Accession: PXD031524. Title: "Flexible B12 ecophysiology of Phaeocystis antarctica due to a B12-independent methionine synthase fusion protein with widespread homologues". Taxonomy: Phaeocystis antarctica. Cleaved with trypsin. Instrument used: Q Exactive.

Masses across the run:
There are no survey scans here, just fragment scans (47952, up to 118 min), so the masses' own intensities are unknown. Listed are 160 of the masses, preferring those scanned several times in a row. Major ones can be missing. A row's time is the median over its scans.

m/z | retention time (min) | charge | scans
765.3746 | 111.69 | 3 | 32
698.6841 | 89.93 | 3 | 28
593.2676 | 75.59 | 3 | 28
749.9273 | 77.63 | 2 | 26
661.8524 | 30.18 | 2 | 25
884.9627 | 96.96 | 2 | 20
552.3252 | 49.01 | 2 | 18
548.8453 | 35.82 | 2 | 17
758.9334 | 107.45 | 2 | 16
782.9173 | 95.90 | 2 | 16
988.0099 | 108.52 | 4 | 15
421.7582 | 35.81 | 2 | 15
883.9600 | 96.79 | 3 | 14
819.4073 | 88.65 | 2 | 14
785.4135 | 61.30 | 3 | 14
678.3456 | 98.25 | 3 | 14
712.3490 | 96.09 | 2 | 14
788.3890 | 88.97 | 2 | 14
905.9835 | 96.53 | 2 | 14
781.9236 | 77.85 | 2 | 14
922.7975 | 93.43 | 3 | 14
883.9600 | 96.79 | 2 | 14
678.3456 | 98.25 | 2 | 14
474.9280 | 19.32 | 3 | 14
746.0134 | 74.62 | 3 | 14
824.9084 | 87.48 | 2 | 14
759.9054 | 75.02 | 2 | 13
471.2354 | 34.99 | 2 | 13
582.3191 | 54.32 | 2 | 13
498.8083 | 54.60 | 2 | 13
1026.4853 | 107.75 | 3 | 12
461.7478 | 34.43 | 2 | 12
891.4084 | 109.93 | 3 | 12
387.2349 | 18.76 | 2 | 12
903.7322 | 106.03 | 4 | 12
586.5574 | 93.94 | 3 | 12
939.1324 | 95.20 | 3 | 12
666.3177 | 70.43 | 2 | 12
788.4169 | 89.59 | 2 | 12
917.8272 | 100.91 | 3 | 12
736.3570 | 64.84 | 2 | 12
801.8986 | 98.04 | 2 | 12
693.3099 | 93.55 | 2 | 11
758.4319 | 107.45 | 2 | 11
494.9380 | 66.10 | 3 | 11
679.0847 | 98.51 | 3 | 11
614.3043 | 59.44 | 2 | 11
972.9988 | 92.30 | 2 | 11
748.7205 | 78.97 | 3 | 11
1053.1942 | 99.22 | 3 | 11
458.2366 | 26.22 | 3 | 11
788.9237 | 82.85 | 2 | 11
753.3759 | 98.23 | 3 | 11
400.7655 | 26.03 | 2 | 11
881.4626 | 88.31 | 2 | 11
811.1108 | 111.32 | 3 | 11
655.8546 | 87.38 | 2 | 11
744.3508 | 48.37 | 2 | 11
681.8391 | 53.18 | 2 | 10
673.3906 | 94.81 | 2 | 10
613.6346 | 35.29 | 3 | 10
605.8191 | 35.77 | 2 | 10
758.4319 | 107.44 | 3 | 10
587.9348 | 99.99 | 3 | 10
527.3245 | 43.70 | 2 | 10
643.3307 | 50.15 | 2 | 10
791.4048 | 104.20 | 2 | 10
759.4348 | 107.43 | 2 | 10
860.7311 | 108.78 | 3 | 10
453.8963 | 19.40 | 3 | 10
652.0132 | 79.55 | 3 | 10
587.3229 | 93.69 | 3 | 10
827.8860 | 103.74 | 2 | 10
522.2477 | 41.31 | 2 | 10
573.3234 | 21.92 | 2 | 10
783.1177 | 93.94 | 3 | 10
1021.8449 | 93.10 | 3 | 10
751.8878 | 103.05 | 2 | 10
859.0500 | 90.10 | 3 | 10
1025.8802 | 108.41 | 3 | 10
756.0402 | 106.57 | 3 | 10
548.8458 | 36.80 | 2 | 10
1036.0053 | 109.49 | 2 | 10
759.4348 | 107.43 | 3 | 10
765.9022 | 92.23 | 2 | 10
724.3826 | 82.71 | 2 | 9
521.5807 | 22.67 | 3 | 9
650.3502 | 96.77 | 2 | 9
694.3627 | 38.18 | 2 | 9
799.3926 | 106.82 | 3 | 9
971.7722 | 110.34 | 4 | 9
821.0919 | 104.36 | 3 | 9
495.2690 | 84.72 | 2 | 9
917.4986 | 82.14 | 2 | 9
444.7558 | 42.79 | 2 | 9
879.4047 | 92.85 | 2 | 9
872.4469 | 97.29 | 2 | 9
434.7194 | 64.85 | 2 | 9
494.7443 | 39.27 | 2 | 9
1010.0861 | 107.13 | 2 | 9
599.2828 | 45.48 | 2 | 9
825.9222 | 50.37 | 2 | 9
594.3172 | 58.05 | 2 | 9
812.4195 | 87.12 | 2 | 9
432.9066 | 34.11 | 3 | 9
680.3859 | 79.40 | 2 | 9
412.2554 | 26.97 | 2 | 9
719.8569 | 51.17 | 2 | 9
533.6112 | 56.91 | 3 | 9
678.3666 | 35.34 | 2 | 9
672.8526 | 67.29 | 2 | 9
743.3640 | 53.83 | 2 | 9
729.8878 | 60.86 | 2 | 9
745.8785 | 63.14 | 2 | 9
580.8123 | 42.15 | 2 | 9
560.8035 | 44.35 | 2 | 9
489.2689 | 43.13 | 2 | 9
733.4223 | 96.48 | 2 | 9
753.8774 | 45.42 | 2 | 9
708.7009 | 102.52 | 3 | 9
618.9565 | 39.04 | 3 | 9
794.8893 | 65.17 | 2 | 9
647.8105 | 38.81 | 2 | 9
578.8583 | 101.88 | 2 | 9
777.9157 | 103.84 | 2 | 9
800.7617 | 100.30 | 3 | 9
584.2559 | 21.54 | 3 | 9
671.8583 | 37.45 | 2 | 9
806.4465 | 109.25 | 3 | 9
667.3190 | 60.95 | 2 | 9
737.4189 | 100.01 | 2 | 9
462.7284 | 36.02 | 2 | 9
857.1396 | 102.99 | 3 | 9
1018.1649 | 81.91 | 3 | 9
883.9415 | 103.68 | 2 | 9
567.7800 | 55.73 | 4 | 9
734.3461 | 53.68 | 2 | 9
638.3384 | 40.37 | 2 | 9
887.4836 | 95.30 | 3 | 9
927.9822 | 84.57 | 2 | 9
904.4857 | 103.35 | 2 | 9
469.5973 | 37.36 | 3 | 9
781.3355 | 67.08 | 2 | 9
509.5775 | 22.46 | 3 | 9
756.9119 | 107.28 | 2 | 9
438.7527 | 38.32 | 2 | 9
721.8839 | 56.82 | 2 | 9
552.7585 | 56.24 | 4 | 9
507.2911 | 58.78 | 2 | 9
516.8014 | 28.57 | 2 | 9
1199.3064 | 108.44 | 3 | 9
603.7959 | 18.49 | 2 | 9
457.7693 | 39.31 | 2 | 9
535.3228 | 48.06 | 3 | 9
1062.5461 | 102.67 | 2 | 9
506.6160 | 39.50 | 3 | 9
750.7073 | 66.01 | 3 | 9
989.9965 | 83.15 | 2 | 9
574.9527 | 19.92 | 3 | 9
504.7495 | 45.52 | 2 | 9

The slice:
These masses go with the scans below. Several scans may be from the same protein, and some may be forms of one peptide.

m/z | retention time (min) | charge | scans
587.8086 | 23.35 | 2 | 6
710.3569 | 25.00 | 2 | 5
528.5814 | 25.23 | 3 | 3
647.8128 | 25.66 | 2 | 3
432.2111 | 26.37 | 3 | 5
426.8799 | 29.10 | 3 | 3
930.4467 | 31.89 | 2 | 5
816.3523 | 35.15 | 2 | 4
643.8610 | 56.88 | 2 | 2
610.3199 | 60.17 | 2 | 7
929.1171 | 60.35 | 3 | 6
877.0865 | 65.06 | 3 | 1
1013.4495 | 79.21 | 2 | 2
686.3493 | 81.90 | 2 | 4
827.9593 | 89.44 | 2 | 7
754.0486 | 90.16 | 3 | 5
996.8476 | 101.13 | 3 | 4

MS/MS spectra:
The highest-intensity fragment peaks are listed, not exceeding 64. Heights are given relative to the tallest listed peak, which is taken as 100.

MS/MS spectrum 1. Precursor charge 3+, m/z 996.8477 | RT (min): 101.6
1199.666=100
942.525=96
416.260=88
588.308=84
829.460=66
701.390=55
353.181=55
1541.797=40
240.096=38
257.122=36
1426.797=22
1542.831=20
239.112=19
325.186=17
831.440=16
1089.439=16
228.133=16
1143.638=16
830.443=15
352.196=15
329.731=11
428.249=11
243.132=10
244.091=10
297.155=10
Fragment matches: y12 1199.666, y9 942.525, y4 416.260, y6 588.308, y7 701.390, b3-NH3 353.181, b2-NH3 240.096, b2 257.122, y14 1426.797, b2-H2O 239.112, b9-H2O 1089.439, internal-NI 228.133, b3-H2O 352.196, internal-IE 243.132, internal-DQ 244.091
Hits:
1. QQIESYDQDVKIDNIGTVLQIGDGIAR, probability 90%
Source protein: ATP synthase subunit alpha (atpA, G9FIC2)

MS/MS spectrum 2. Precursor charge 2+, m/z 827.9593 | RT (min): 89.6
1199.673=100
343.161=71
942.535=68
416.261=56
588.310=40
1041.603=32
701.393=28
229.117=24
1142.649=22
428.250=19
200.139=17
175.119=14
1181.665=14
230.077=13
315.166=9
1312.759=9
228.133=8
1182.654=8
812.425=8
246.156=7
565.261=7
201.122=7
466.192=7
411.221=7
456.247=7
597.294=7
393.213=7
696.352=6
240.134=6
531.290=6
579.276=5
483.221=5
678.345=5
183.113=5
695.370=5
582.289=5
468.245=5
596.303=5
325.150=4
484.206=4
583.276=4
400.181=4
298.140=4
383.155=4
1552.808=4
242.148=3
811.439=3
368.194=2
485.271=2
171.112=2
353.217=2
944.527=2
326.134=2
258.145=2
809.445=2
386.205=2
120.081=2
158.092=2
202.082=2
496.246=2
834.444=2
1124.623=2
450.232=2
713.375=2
Compared with scan 1, the neutral mass is about 1333.62 Da lighter. Recurring here: that scan's y4, y6, y7, y9 and y12.
Fragment matches: y12 1199.673, b3 343.161, y9 942.535, y4 416.261, y6 588.310, y10 1041.603, y7 701.393, b2 229.117, y11 1142.649, a4 428.250, internal-NI-CO 200.139, y1 175.119, y12-H2O 1181.665, internal-DN 230.077, a3 315.166, y13 1312.759, internal-NI 228.133, y12-NH3 1182.654, y8-NH3 812.425, y2 246.156, a2 201.122, b4 456.247, b7-NH3 696.352, internal-GTV-H2O 240.134, y5 531.290, b7-H2O 695.370, b6-H2O 596.303, b3-H2O 325.150, internal-DNIG 400.181, internal-LQ 242.148, y8-H2O 811.439, internal-IG 171.112, b3-NH3 326.134, internal-GTV 258.145, b8-NH3 809.445, internal-NIGT 386.205, y1-NH3 158.092, internal-DN-CO 202.082, b11 1124.623, b7 713.375
Hits:
1. IDNIGTVLQIGDGIAR, probability 99%
Source protein: ATP synthase subunit alpha (atpA, G9FIC2)

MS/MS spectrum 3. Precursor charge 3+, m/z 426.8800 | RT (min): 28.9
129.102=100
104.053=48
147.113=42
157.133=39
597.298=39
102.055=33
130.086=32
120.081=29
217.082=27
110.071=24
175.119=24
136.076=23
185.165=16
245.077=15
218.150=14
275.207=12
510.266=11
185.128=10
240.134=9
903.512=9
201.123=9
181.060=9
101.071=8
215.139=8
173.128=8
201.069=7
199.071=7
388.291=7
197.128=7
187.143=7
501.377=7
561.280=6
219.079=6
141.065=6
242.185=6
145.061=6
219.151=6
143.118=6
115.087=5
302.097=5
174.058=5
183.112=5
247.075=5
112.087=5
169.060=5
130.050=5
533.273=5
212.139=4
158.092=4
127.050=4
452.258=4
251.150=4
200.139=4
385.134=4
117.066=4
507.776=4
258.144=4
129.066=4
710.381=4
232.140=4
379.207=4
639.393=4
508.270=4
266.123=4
Fragment matches: y1-H2O 129.102, imm. M 104.053, y1 147.113, imm. E 102.055, y1-NH3 130.086, y2 275.207, y8 903.512, y3 388.291, y4 501.377, a2 219.079, internal-DEG 302.097, b2 247.075, y8²⁺ 452.258, y9-H2O²⁺ 507.776, y9-NH3²⁺ 508.270
Hits:
1. MDEGSEELLKK, probability 99%
Source protein: ATP synthase subunit alpha (atpA, G9FIC2)

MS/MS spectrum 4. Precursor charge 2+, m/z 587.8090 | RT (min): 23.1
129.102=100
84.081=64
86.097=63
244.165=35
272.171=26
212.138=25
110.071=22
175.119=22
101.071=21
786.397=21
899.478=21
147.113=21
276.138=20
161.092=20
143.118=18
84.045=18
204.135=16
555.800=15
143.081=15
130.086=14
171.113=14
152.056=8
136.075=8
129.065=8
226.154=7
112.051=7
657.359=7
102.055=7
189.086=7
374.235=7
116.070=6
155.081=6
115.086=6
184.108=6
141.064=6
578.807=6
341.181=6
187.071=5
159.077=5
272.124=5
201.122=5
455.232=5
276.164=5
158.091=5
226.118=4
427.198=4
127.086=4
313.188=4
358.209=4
Fragment matches: y1-H2O 129.102, imm. K-NH3 84.081, imm. L/I 86.097, y2 244.165, b2-CH4SO 212.138, y7 786.397, y8 899.478, y1 147.113, b2 276.138, imm. E-H2O 84.045, y1-NH3 130.086, y2-H2O 226.154, y6 657.359, imm. E 102.055, p-H2O²⁺ 578.807, y3-NH3 341.181, y3 358.209
Hits:
1. M(ox)KIEEGLNPK, probability 90%
Source protein: Photosystem I assembly protein Ycf4 (ycf4, G9FID4)

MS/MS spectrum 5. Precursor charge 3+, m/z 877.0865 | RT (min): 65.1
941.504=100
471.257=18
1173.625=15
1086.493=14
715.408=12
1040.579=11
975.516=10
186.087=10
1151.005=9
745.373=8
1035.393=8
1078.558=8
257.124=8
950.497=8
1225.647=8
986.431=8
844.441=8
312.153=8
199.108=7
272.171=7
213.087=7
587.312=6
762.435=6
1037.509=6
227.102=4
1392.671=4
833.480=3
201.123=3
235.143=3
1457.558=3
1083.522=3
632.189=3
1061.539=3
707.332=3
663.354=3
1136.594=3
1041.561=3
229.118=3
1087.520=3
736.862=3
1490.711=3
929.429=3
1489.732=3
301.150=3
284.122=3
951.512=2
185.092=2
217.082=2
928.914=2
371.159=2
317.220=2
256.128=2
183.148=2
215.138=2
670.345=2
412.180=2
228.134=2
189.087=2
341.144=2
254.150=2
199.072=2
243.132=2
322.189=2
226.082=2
Fragment matches: y8 941.504, y8²⁺ 471.257, y6 715.408, y9 1040.579, internal-AN 186.087, b9 1035.393, internal-ANA 257.124, y11 1225.647, y7 844.441, internal-PE-CO 199.108, y2 272.171, internal-PE 227.102, internal-ID-CO 201.123, internal-ID 229.118, internal-TI 215.138, internal-QV 228.134, b3-H2O 254.150
Hits:
1. GTIDQM(ox)EEDLANAGQVPETTQLPR, probability 90%
Source protein: Uncharacterized protein (PANT1444_LOCUS7070, A0A7S0HK02)

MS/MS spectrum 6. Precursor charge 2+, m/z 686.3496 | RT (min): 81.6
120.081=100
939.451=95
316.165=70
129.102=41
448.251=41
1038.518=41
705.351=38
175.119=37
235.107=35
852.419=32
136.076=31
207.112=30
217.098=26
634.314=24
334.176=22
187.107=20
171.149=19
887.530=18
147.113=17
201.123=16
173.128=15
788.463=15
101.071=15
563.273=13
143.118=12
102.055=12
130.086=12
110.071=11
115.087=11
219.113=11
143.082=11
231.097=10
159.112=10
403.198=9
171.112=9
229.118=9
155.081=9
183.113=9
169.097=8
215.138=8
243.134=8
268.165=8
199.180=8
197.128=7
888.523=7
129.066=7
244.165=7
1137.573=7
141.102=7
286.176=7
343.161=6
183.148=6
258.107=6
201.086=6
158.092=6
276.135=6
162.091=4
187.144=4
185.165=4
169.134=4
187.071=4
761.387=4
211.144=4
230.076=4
Fragment matches: imm. F 120.081, y9 939.451, b3-H2O 316.165, y4 448.251, y10 1038.518, y7 705.351, y1 175.119, b2 235.107, y8 852.419, a2 207.112, b2-H2O 217.098, y6 634.314, b3 334.176, internal-SV 187.107, y5 563.273, internal-AA-CO 115.087, internal-FA 219.113, internal-AA 143.082, internal-SV-CO 159.112, internal-SV-H2O 169.097, internal-SVV-H2O 268.165, internal-SVV 286.176, internal-AAD 258.107, y1-NH3 158.092, internal-AD 187.071
Hits:
1. FSVVSFAADATTR, probability 99%
Source protein: VWFA domain-containing protein (PANT1444_LOCUS8131, A0A7S0HIB3)

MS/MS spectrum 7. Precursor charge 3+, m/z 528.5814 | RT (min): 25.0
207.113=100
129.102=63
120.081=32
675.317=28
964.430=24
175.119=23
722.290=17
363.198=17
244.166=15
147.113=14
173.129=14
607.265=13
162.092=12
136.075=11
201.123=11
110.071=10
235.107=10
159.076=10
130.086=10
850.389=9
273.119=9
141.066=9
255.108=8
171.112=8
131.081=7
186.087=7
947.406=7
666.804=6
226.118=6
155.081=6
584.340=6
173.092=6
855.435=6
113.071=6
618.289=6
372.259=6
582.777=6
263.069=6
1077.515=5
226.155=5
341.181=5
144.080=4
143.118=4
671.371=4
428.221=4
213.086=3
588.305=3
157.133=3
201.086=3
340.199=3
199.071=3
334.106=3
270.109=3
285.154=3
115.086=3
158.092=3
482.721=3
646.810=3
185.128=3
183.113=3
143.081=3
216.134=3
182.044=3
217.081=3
Fragment matches: a2 207.113, imm. F 120.081, y13²⁺ 675.317, y8 964.430, y1 175.119, y6 722.290, y3 363.198, internal-SI-CO 173.129, y5 607.265, internal-SI 201.123, b2 235.107, internal-AS 159.076, y7 850.389, internal-GGAS 273.119, internal-AS-H2O 141.066, internal-AS-CO 131.081, internal-GGA 186.087, y8-NH3 947.406, y13-NH3²⁺ 666.804, y10²⁺ 582.777, y9 1077.515, y1-NH3 158.092, y8²⁺ 482.721, y12²⁺ 646.810, internal-SI-H2O 183.113
Hits:
1. SFGGASINKDEDSTR, probability 99%
Source protein: peptidylprolyl isomerase (PANT1444_LOCUS1825, A0A7S0E2J9)

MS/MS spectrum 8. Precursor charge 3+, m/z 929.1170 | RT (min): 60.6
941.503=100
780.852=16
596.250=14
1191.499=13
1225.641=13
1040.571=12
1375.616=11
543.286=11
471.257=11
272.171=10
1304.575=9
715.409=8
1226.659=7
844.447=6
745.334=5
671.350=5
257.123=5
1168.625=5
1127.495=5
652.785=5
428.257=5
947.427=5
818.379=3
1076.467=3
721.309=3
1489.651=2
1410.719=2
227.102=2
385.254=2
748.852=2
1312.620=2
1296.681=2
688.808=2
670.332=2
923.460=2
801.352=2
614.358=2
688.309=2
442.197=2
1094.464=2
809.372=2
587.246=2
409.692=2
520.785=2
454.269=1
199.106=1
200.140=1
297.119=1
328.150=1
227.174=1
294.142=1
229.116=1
Compared with scan 5, this peptide measures about 156.09 Da heavier. Recurring here: that scan's y2, y6, y7, y8, y8²⁺, y9 and y11. Moved by the same mass: scan 5's b9 to 1191.499 (b10 here).
Fragment matches: y8 941.503, b14²⁺ 780.852, b10²⁺ 596.250, b10 1191.499, y11 1225.641, y9 1040.571, b12 1375.616, b5 543.286, y8²⁺ 471.257, y2 272.171, b11 1304.575, y6 715.409, y7 844.447, b13²⁺ 745.334, b6 671.350, internal-ANA 257.123, y10 1168.625, b10-CH4SO 1127.495, b11²⁺ 652.785, b4 428.257, b8 947.427, b7 818.379, b9 1076.467, b13 1489.651, y13 1410.719, internal-PE 227.102, y3 385.254, y12 1296.681, b12²⁺ isotope 688.808, b7-NH3 801.352, y5 614.358, b12²⁺ 688.309, b15²⁺ 809.372, b10-H2O²⁺ 587.246, b7²⁺ 409.692, y9²⁺ 520.785, internal-PE-CO 199.106, internal-PET 328.150, internal-ID 229.116
Hits:
1. RGTIDQM(ox)EEDLANAGQVPETTQLPR, probability 99%
Source protein: Uncharacterized protein (PANT1444_LOCUS7070, A0A7S0HK02)

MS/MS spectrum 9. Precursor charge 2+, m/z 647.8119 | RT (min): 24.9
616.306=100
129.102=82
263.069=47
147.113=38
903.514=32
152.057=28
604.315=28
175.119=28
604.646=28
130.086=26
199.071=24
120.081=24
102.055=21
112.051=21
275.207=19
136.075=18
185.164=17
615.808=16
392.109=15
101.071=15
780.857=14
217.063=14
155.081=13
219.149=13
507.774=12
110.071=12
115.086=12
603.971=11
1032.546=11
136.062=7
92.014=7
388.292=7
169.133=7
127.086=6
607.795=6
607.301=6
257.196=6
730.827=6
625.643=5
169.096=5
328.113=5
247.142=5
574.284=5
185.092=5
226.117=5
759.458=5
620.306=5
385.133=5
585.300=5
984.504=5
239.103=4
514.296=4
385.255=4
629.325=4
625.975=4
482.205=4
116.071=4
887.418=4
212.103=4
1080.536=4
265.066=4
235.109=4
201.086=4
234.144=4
Relative to scan 3, this peptide measures about 15.99 Da heavier. The peaks in common include that scan's y1, y2, y3 and y8. Moved by the same mass: scan 3's b2 to 263.069.
Fragment matches: y1-H2O 129.102, b2 263.069, y1 147.113, y8 903.514, y1-NH3 130.086, b2-CH4SO 199.071, imm. E 102.055, y2 275.207, p-CH4SO²⁺ 615.808, b3 392.109, y9-H2O²⁺ 507.774, y9 1032.546, y3 388.292, y2-H2O 257.196, b3-CH4SO 328.113, y6 759.458, b4-CH4SO 385.133
Hits:
1. M(ox)DEGSEELLKK, probability 99%
Source protein: ATP synthase subunit alpha (atpA, G9FIC2)

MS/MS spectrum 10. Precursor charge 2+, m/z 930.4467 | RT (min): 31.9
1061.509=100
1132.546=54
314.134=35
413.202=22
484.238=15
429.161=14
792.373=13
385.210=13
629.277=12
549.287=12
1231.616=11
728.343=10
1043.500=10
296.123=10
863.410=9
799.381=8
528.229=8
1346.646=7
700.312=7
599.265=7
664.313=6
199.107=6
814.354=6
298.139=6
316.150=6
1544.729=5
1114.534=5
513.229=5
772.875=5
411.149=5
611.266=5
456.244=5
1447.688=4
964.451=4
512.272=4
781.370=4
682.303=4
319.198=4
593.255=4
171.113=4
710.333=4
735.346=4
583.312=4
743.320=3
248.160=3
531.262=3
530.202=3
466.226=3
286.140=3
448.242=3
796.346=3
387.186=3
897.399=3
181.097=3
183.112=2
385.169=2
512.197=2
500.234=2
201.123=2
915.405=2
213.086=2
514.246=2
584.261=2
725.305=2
Fragment matches: y11 1061.509, y12 1132.546, internal-TDP 314.134, b4 413.202, internal-PTDVA 484.238, internal-DPTD 429.161, y8 792.373, a4 385.210, b6 629.277, y5 549.287, y13 1231.616, b7 728.343, y11-H2O 1043.500, internal-TDP-H2O 296.123, y9 863.410, b8 799.381, y14 1346.646, y6 664.313, internal-PT 199.107, b3-H2O 298.139, b3 316.150, y16 1544.729, y12-H2O 1114.534, internal-PTAGAD 513.229, y16²⁺ 772.875, b6-H2O 611.266, y15 1447.688, y10 964.451, b8-H2O 781.370, y3 319.198, internal-VA 171.113, b7-H2O 710.333, y7 735.346, y2 248.160, y11²⁺ 531.262, internal-DVA 286.140, y4 448.242, internal-TDVA 387.186, internal-PT-H2O 181.097, b2-H2O 183.112, b2 201.123, internal-DP 213.086, b5 514.246
Hits:
1. VTDPTDVAPTAGADTEATK, probability 99%
Source protein: Uncharacterized protein (PANT1444_LOCUS7070, A0A7S0HK02)

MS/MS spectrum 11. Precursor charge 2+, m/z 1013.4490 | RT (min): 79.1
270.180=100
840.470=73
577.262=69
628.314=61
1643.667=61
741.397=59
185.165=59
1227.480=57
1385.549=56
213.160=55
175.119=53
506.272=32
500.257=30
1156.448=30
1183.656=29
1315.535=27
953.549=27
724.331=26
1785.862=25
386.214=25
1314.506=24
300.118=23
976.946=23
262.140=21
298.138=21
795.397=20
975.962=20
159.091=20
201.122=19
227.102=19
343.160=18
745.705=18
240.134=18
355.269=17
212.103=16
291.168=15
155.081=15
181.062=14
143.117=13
Fragment matches: b3 270.180, y4 577.262, a2 185.165, y10 1227.480, y12 1385.549, b2 213.160, y9 1156.448, y5 724.331, y11 1314.506, y2 262.140, imm. W 159.091
Hits:
1. VLGLGNSASADDDSFWEDK, probability 90%
Source protein: Uncharacterized protein (PANT1444_LOCUS7070, A0A7S0HK02)

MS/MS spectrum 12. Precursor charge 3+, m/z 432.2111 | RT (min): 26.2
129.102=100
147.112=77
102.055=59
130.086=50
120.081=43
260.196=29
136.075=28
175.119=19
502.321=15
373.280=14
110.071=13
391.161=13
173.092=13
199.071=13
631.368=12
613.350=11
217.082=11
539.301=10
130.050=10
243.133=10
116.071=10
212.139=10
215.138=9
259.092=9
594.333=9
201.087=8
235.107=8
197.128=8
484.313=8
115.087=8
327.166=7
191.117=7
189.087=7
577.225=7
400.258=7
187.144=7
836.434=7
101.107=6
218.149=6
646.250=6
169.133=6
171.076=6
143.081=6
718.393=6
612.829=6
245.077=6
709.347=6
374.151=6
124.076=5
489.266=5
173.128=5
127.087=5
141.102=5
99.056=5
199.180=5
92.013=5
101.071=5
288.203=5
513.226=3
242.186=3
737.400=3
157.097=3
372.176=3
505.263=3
Fragment matches: y1-H2O 129.102, y1 147.112, imm. E 102.055, y1-NH3 130.086, y2 260.196, y4 502.321, y3 373.280, b3 391.161, y5 631.368, y5-H2O 613.350, b2-CH4SO 212.139, y4-H2O 484.313, b3-CH4SO 327.166, b5 577.225, y3²⁺ 187.144, a1 101.107, b6-H2O 646.250, y6 718.393, b5-CH4SO 513.226, y2-H2O 242.186, internal-EEL 372.176
Hits:
1. KM(ox)DEGSEELLK, probability 99%
Source protein: ATP synthase subunit alpha (atpA, G9FIC2)

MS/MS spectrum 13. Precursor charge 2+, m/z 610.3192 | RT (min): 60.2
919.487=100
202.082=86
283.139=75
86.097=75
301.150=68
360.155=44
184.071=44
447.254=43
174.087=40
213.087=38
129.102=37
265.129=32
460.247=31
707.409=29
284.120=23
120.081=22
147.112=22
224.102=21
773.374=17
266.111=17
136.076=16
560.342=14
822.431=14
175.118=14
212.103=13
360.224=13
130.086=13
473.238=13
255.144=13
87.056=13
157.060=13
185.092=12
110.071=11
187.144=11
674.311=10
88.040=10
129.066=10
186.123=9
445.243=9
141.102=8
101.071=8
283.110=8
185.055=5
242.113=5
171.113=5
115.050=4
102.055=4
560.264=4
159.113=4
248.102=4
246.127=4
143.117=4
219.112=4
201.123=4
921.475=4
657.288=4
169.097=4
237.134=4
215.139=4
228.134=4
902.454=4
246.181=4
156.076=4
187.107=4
Fragment matches: y8 919.487, b2 202.082, b3-H2O 283.139, imm. L/I 86.097, b3 301.150, internal-PDF 360.155, b2-H2O 184.071, y4 447.254, a2 174.087, internal-PD 213.087, y1-H2O 129.102, y8²⁺ 460.247, y6 707.409, b3-NH3 284.120, imm. F 120.081, y1 147.112, b7 773.374, y5 560.342, y7 822.431, y3 360.224, y1-NH3 130.086, internal-PDFI 473.238, a1 87.056, internal-PD-CO 185.092, internal-PDFISN 674.311, imm. D 88.040, b2-NH3 185.055, internal-SV-CO 159.113, internal-IS 201.123, internal-SV-H2O 169.097, y8-NH3 902.454, y2 246.181, internal-SV 187.107
Hits:
1. NSVPDFISNVK, probability 99%
Source protein: ATP synthase subunit alpha (atpA, G9FIC2)

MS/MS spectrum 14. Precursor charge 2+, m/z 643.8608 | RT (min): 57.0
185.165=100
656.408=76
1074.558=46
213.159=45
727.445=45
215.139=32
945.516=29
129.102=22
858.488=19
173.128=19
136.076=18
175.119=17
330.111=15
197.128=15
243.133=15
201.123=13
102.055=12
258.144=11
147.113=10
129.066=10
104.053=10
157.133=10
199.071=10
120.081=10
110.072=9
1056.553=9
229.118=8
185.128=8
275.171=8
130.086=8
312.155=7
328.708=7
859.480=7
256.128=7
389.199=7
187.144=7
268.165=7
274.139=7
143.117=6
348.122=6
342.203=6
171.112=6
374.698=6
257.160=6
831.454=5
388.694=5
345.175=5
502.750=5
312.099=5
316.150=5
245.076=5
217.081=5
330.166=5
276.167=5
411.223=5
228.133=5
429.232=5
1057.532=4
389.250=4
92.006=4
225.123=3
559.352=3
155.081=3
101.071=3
Fragment matches: a2 185.165, y6 656.408, y10 1074.558, b2 213.159, y7 727.445, internal-IT 215.139, y9 945.516, y8 858.488, y1 175.119, internal-ESM-H2O 330.111, internal-IT-H2O 197.128, internal-VE-CO 201.123, imm. E 102.055, imm. M 104.053, internal-ES-H2O 199.071, y10-H2O 1056.553, internal-VE 229.118, y6²⁺ 328.708, internal-IT-CO 187.144, internal-PGI 268.165, internal-GI-CO 143.117, internal-ESM 348.122, b3 342.203, internal-GI 171.112, internal-VES 316.150, internal-ES 217.081, y2 276.167, b4-H2O 411.223, b4 429.232, y10-NH3 1057.532, y3 389.250, y5 559.352, internal-PG 155.081
Hits:
1. LVESMAPGIITR, probability 99%
Source protein: ATP synthase subunit alpha (atpA, G9FIC2)

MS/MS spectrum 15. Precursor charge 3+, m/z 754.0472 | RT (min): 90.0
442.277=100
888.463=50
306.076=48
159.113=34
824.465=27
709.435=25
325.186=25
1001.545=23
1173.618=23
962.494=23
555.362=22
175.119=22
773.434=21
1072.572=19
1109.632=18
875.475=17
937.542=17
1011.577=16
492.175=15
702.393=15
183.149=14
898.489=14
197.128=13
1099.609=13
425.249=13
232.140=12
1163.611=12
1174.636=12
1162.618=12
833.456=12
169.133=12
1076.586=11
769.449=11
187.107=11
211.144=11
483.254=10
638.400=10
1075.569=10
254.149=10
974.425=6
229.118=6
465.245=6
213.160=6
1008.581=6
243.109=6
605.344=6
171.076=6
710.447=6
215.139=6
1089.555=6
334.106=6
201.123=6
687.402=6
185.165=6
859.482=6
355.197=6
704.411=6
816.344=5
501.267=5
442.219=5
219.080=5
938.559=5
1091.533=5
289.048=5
Fragment matches: y4 442.277, y8 888.463, a2 159.113, y8-CH4SO 824.465, y7-CH4SO 709.435, y9 1001.545, y11 1173.618, y5 555.362, y1 175.119, y7 773.434, y10 1072.572, y11-CH4SO 1109.632, y9-CH4SO 937.542, y6 702.393, internal-IP-CO 183.149, internal-IT-H2O 197.128, y4-NH3 425.249, y2 232.140, b2 187.107, internal-IP 211.144, y6-CH4SO 638.400, b9 974.425, internal-ID 229.118, y10-CH4SO 1008.581, internal-IT 215.139, internal-DAM(ox) 334.106, internal-ID-CO 201.123, b7 816.344, internal-AM(ox) 219.080
Hits:
1. SVC(cam)EP(ox)VQTGITAIDAM(ox)IPIGR, probability 45%
Source protein: ATP synthase subunit alpha (atpA, G9FIC2), if the peptide is right

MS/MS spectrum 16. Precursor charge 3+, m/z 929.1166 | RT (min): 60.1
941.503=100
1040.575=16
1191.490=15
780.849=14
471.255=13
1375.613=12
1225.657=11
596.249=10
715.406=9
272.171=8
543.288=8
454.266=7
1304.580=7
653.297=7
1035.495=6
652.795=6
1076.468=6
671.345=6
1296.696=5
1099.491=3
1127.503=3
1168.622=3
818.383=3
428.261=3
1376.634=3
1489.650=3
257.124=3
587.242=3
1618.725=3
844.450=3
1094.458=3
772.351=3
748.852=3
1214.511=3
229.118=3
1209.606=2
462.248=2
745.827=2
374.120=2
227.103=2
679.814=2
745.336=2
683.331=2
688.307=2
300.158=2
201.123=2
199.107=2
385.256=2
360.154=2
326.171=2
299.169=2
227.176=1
The same precursor as scan 8. Recurring here: that scan's y6, y7, y8, y8²⁺, y9, y10, y11 and y12.
Fragment matches: y8 941.503, y9 1040.575, b10 1191.490, b14²⁺ 780.849, y8²⁺ 471.255, b12 1375.613, y11 1225.657, b10²⁺ 596.249, y6 715.406, y2 272.171, b5 543.288, b11 1304.580, b11²⁺ isotope 653.297, b11²⁺ 652.795, b9 1076.468, b6 671.345, y12 1296.696, y10 1168.622, b7 818.383, b4 428.261, b13 1489.650, internal-ANA 257.124, b10-H2O²⁺ 587.242, y7 844.450, internal-ID 229.118, y8-H2O²⁺ 462.248, internal-EED 374.120, internal-PE 227.103, b13²⁺ 745.336, b12²⁺ 688.307, internal-DLA 300.158, internal-ID-CO 201.123, internal-PE-CO 199.107, y3 385.256, internal-VPE 326.171, y5-NH3²⁺ 299.169
Hits:
1. RGTIDQM(ox)EEDLANAGQVPETTQLPR, probability 99%
Source protein: Uncharacterized protein (PANT1444_LOCUS7070, A0A7S0HK02)

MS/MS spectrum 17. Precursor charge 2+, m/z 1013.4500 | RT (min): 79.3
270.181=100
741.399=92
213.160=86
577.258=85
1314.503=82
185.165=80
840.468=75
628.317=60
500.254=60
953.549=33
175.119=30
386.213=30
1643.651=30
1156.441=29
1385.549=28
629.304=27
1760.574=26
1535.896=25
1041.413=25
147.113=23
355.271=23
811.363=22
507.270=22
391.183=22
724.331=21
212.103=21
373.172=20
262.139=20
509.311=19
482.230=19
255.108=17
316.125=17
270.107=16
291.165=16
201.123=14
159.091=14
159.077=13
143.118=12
The same precursor as scan 11 and at about the same time. The peaks in common include that scan's b2, b3, y2, y4, y5, y9, y11 and y12.
Fragment matches: b3 270.181, b2 213.160, y4 577.258, y11 1314.503, a2 185.165, y15 1643.651, y9 1156.441, y12 1385.549, y8 1041.413, y1 147.113, y6 811.363, y3 391.183, y5 724.331, y3-H2O 373.172, y2 262.139, imm. W 159.091, internal-SA 159.077
Hits:
1. VLGLGNSASADDDSFWEDK, probability 90%
Source protein: Uncharacterized protein (PANT1444_LOCUS7070, A0A7S0HK02)

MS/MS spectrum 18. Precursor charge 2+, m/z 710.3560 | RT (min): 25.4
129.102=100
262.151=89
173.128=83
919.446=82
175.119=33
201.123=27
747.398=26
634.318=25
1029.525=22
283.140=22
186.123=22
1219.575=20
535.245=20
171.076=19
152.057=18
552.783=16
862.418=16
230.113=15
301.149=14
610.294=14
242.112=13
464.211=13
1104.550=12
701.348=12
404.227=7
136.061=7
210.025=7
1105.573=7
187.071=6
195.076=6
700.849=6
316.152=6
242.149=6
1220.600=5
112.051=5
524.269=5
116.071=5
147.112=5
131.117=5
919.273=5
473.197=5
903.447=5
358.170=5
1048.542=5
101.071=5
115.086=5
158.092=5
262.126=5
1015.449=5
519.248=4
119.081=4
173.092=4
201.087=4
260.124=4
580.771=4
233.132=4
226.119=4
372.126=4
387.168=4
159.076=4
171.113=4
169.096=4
Fragment matches: y2 262.151, a2 173.128, y9 919.446, y1 175.119, b2 201.123, y7 747.398, y6 634.318, y10-H2O 1029.525, internal-GK 186.123, y12 1219.575, y5 535.245, y11²⁺ 552.783, y8 862.418, internal-DGK 301.149, y12²⁺ 610.294, y4 464.211, y11 1104.550, p-H2O²⁺ 701.348, b3 316.152, y10²⁺ 524.269, internal-DGKG 358.170, y1-NH3 158.092, internal-AS 159.076, internal-VA 171.113
Hits:
1. SIDGKGDIVASDSR, probability 99%
Source protein: ATP synthase subunit alpha (atpA, G9FIC2)

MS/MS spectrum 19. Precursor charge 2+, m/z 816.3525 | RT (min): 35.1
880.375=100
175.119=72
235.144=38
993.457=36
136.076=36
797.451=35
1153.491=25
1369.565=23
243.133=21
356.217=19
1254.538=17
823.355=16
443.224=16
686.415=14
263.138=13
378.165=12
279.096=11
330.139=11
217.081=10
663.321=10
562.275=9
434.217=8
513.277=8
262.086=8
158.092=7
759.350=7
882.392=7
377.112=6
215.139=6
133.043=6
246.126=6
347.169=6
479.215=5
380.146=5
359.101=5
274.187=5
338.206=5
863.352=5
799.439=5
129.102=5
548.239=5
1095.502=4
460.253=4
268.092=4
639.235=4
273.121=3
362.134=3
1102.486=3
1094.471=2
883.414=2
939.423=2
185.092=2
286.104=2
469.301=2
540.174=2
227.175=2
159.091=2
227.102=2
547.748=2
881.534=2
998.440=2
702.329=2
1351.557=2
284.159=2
Fragment matches: y7 880.375, y1 175.119, a2 235.144, y8 993.457, imm. Y 136.076, y9 1153.491, y11 1369.565, y10 1254.538, y6 823.355, b2 263.138, b3 378.165, internal-YD 279.096, internal-DT 217.081, y5 663.321, y4 562.275, y3 434.217, internal-TC(cam) 262.086, y1-NH3 158.092, internal-DTC(cam) 377.112, imm. C(cam) 133.043, b4 479.215, internal-YDT 380.146, internal-DTC(cam)-H2O 359.101, y2 274.187, y7-NH3 863.352, internal-YDT-H2O 362.134, internal-YDTC(cam) 540.174, y11-H2O 1351.557
Hits:
1. VYDTC(cam)IGC(cam)TQC(cam)VR, probability 99%
Source protein: Photosystem I iron-sulfur center (psaC, G9FIA4)

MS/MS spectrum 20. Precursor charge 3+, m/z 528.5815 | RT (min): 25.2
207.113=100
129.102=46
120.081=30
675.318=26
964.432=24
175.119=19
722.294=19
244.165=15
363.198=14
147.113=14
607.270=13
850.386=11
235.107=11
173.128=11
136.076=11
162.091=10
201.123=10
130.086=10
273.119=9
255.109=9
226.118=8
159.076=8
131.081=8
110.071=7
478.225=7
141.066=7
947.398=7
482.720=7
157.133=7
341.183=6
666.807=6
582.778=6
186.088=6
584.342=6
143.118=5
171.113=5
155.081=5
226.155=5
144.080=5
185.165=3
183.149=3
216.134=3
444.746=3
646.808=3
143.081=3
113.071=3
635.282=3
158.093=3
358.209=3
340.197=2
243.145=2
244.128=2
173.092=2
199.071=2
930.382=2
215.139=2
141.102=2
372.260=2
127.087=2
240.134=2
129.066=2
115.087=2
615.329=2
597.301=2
Same precursor as scan 7 and at about the same time. The peaks in common include that scan's y5, y6, y7, y8, y8²⁺, y10²⁺, y12²⁺ and y13²⁺.
Fragment matches: a2 207.113, imm. F 120.081, y13²⁺ 675.318, y8 964.432, y1 175.119, y6 722.294, y3 363.198, y5 607.270, y7 850.386, b2 235.107, internal-SI-CO 173.128, internal-SI 201.123, internal-GGAS 273.119, internal-AS 159.076, internal-AS-CO 131.081, y4 478.225, internal-AS-H2O 141.066, y8-NH3 947.398, y8²⁺ 482.720, y13-NH3²⁺ 666.807, y10²⁺ 582.778, internal-GGA 186.088, internal-KD-CO 216.134, y12²⁺ 646.808, y1-NH3 158.093, internal-NK 243.145, internal-KD 244.128, internal-GA 129.066
Hits:
1. SFGGASINKDEDSTR, probability 99%
Source protein: peptidylprolyl isomerase (PANT1444_LOCUS1825, A0A7S0E2J9)

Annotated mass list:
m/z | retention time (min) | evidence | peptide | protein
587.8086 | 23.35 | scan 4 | M(ox)KIEEGLNPK | ycf4
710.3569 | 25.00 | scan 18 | SIDGKGDIVASDSR | atpA
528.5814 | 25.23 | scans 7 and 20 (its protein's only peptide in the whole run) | SFGGASINKDEDSTR | peptidylprolyl isomerase (A0A7S0E2J9) (rests on one peptide)
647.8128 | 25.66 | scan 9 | M(ox)DEGSEELLKK | atpA
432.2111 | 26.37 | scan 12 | KM(ox)DEGSEELLK | atpA
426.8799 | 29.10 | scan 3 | MDEGSEELLKK | atpA
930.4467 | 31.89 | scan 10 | VTDPTDVAPTAGADTEATK | Uncharacterized protein (A0A7S0HK02)
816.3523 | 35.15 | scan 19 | VYDTC(cam)IGC(cam)TQC(cam)VR | psaC
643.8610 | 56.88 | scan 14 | LVESMAPGIITR | atpA
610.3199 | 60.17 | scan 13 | NSVPDFISNVK | atpA
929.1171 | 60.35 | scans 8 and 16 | RGTIDQM(ox)EEDLANAGQVPETTQLPR | Uncharacterized protein (A0A7S0HK02)
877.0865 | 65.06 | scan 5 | GTIDQM(ox)EEDLANAGQVPETTQLPR | Uncharacterized protein (A0A7S0HK02)
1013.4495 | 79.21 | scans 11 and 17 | VLGLGNSASADDDSFWEDK | Uncharacterized protein (A0A7S0HK02)
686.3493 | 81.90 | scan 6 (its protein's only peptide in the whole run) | FSVVSFAADATTR | VWFA domain-containing protein (A0A7S0HIB3) (rests on one peptide)
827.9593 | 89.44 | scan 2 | IDNIGTVLQIGDGIAR | atpA
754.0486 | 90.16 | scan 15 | SVC(cam)EP(ox)VQTGITAIDAM(ox)IPIGR (only a guess) | atpA, if the peptide is right
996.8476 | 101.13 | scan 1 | QQIESYDQDVKIDNIGTVLQIGDGIAR | atpA

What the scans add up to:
- Scans 1, 2, 3, 9, 12, 13, 14 and 18: 7 peptides of ATP synthase subunit alpha (atpA, G9FIC2). These scans cover residues 15-41, 115-140, 467-477 and 481-492 of its 501 residues. Scan 15 may belong here too.
- Scans 5, 8, 10, 11, 16 and 17: 4 peptides of Uncharacterized protein (PANT1444_LOCUS7070, A0A7S0HK02). These scans cover residues 79-103, 229-247 and 256-274 of its 317 residues.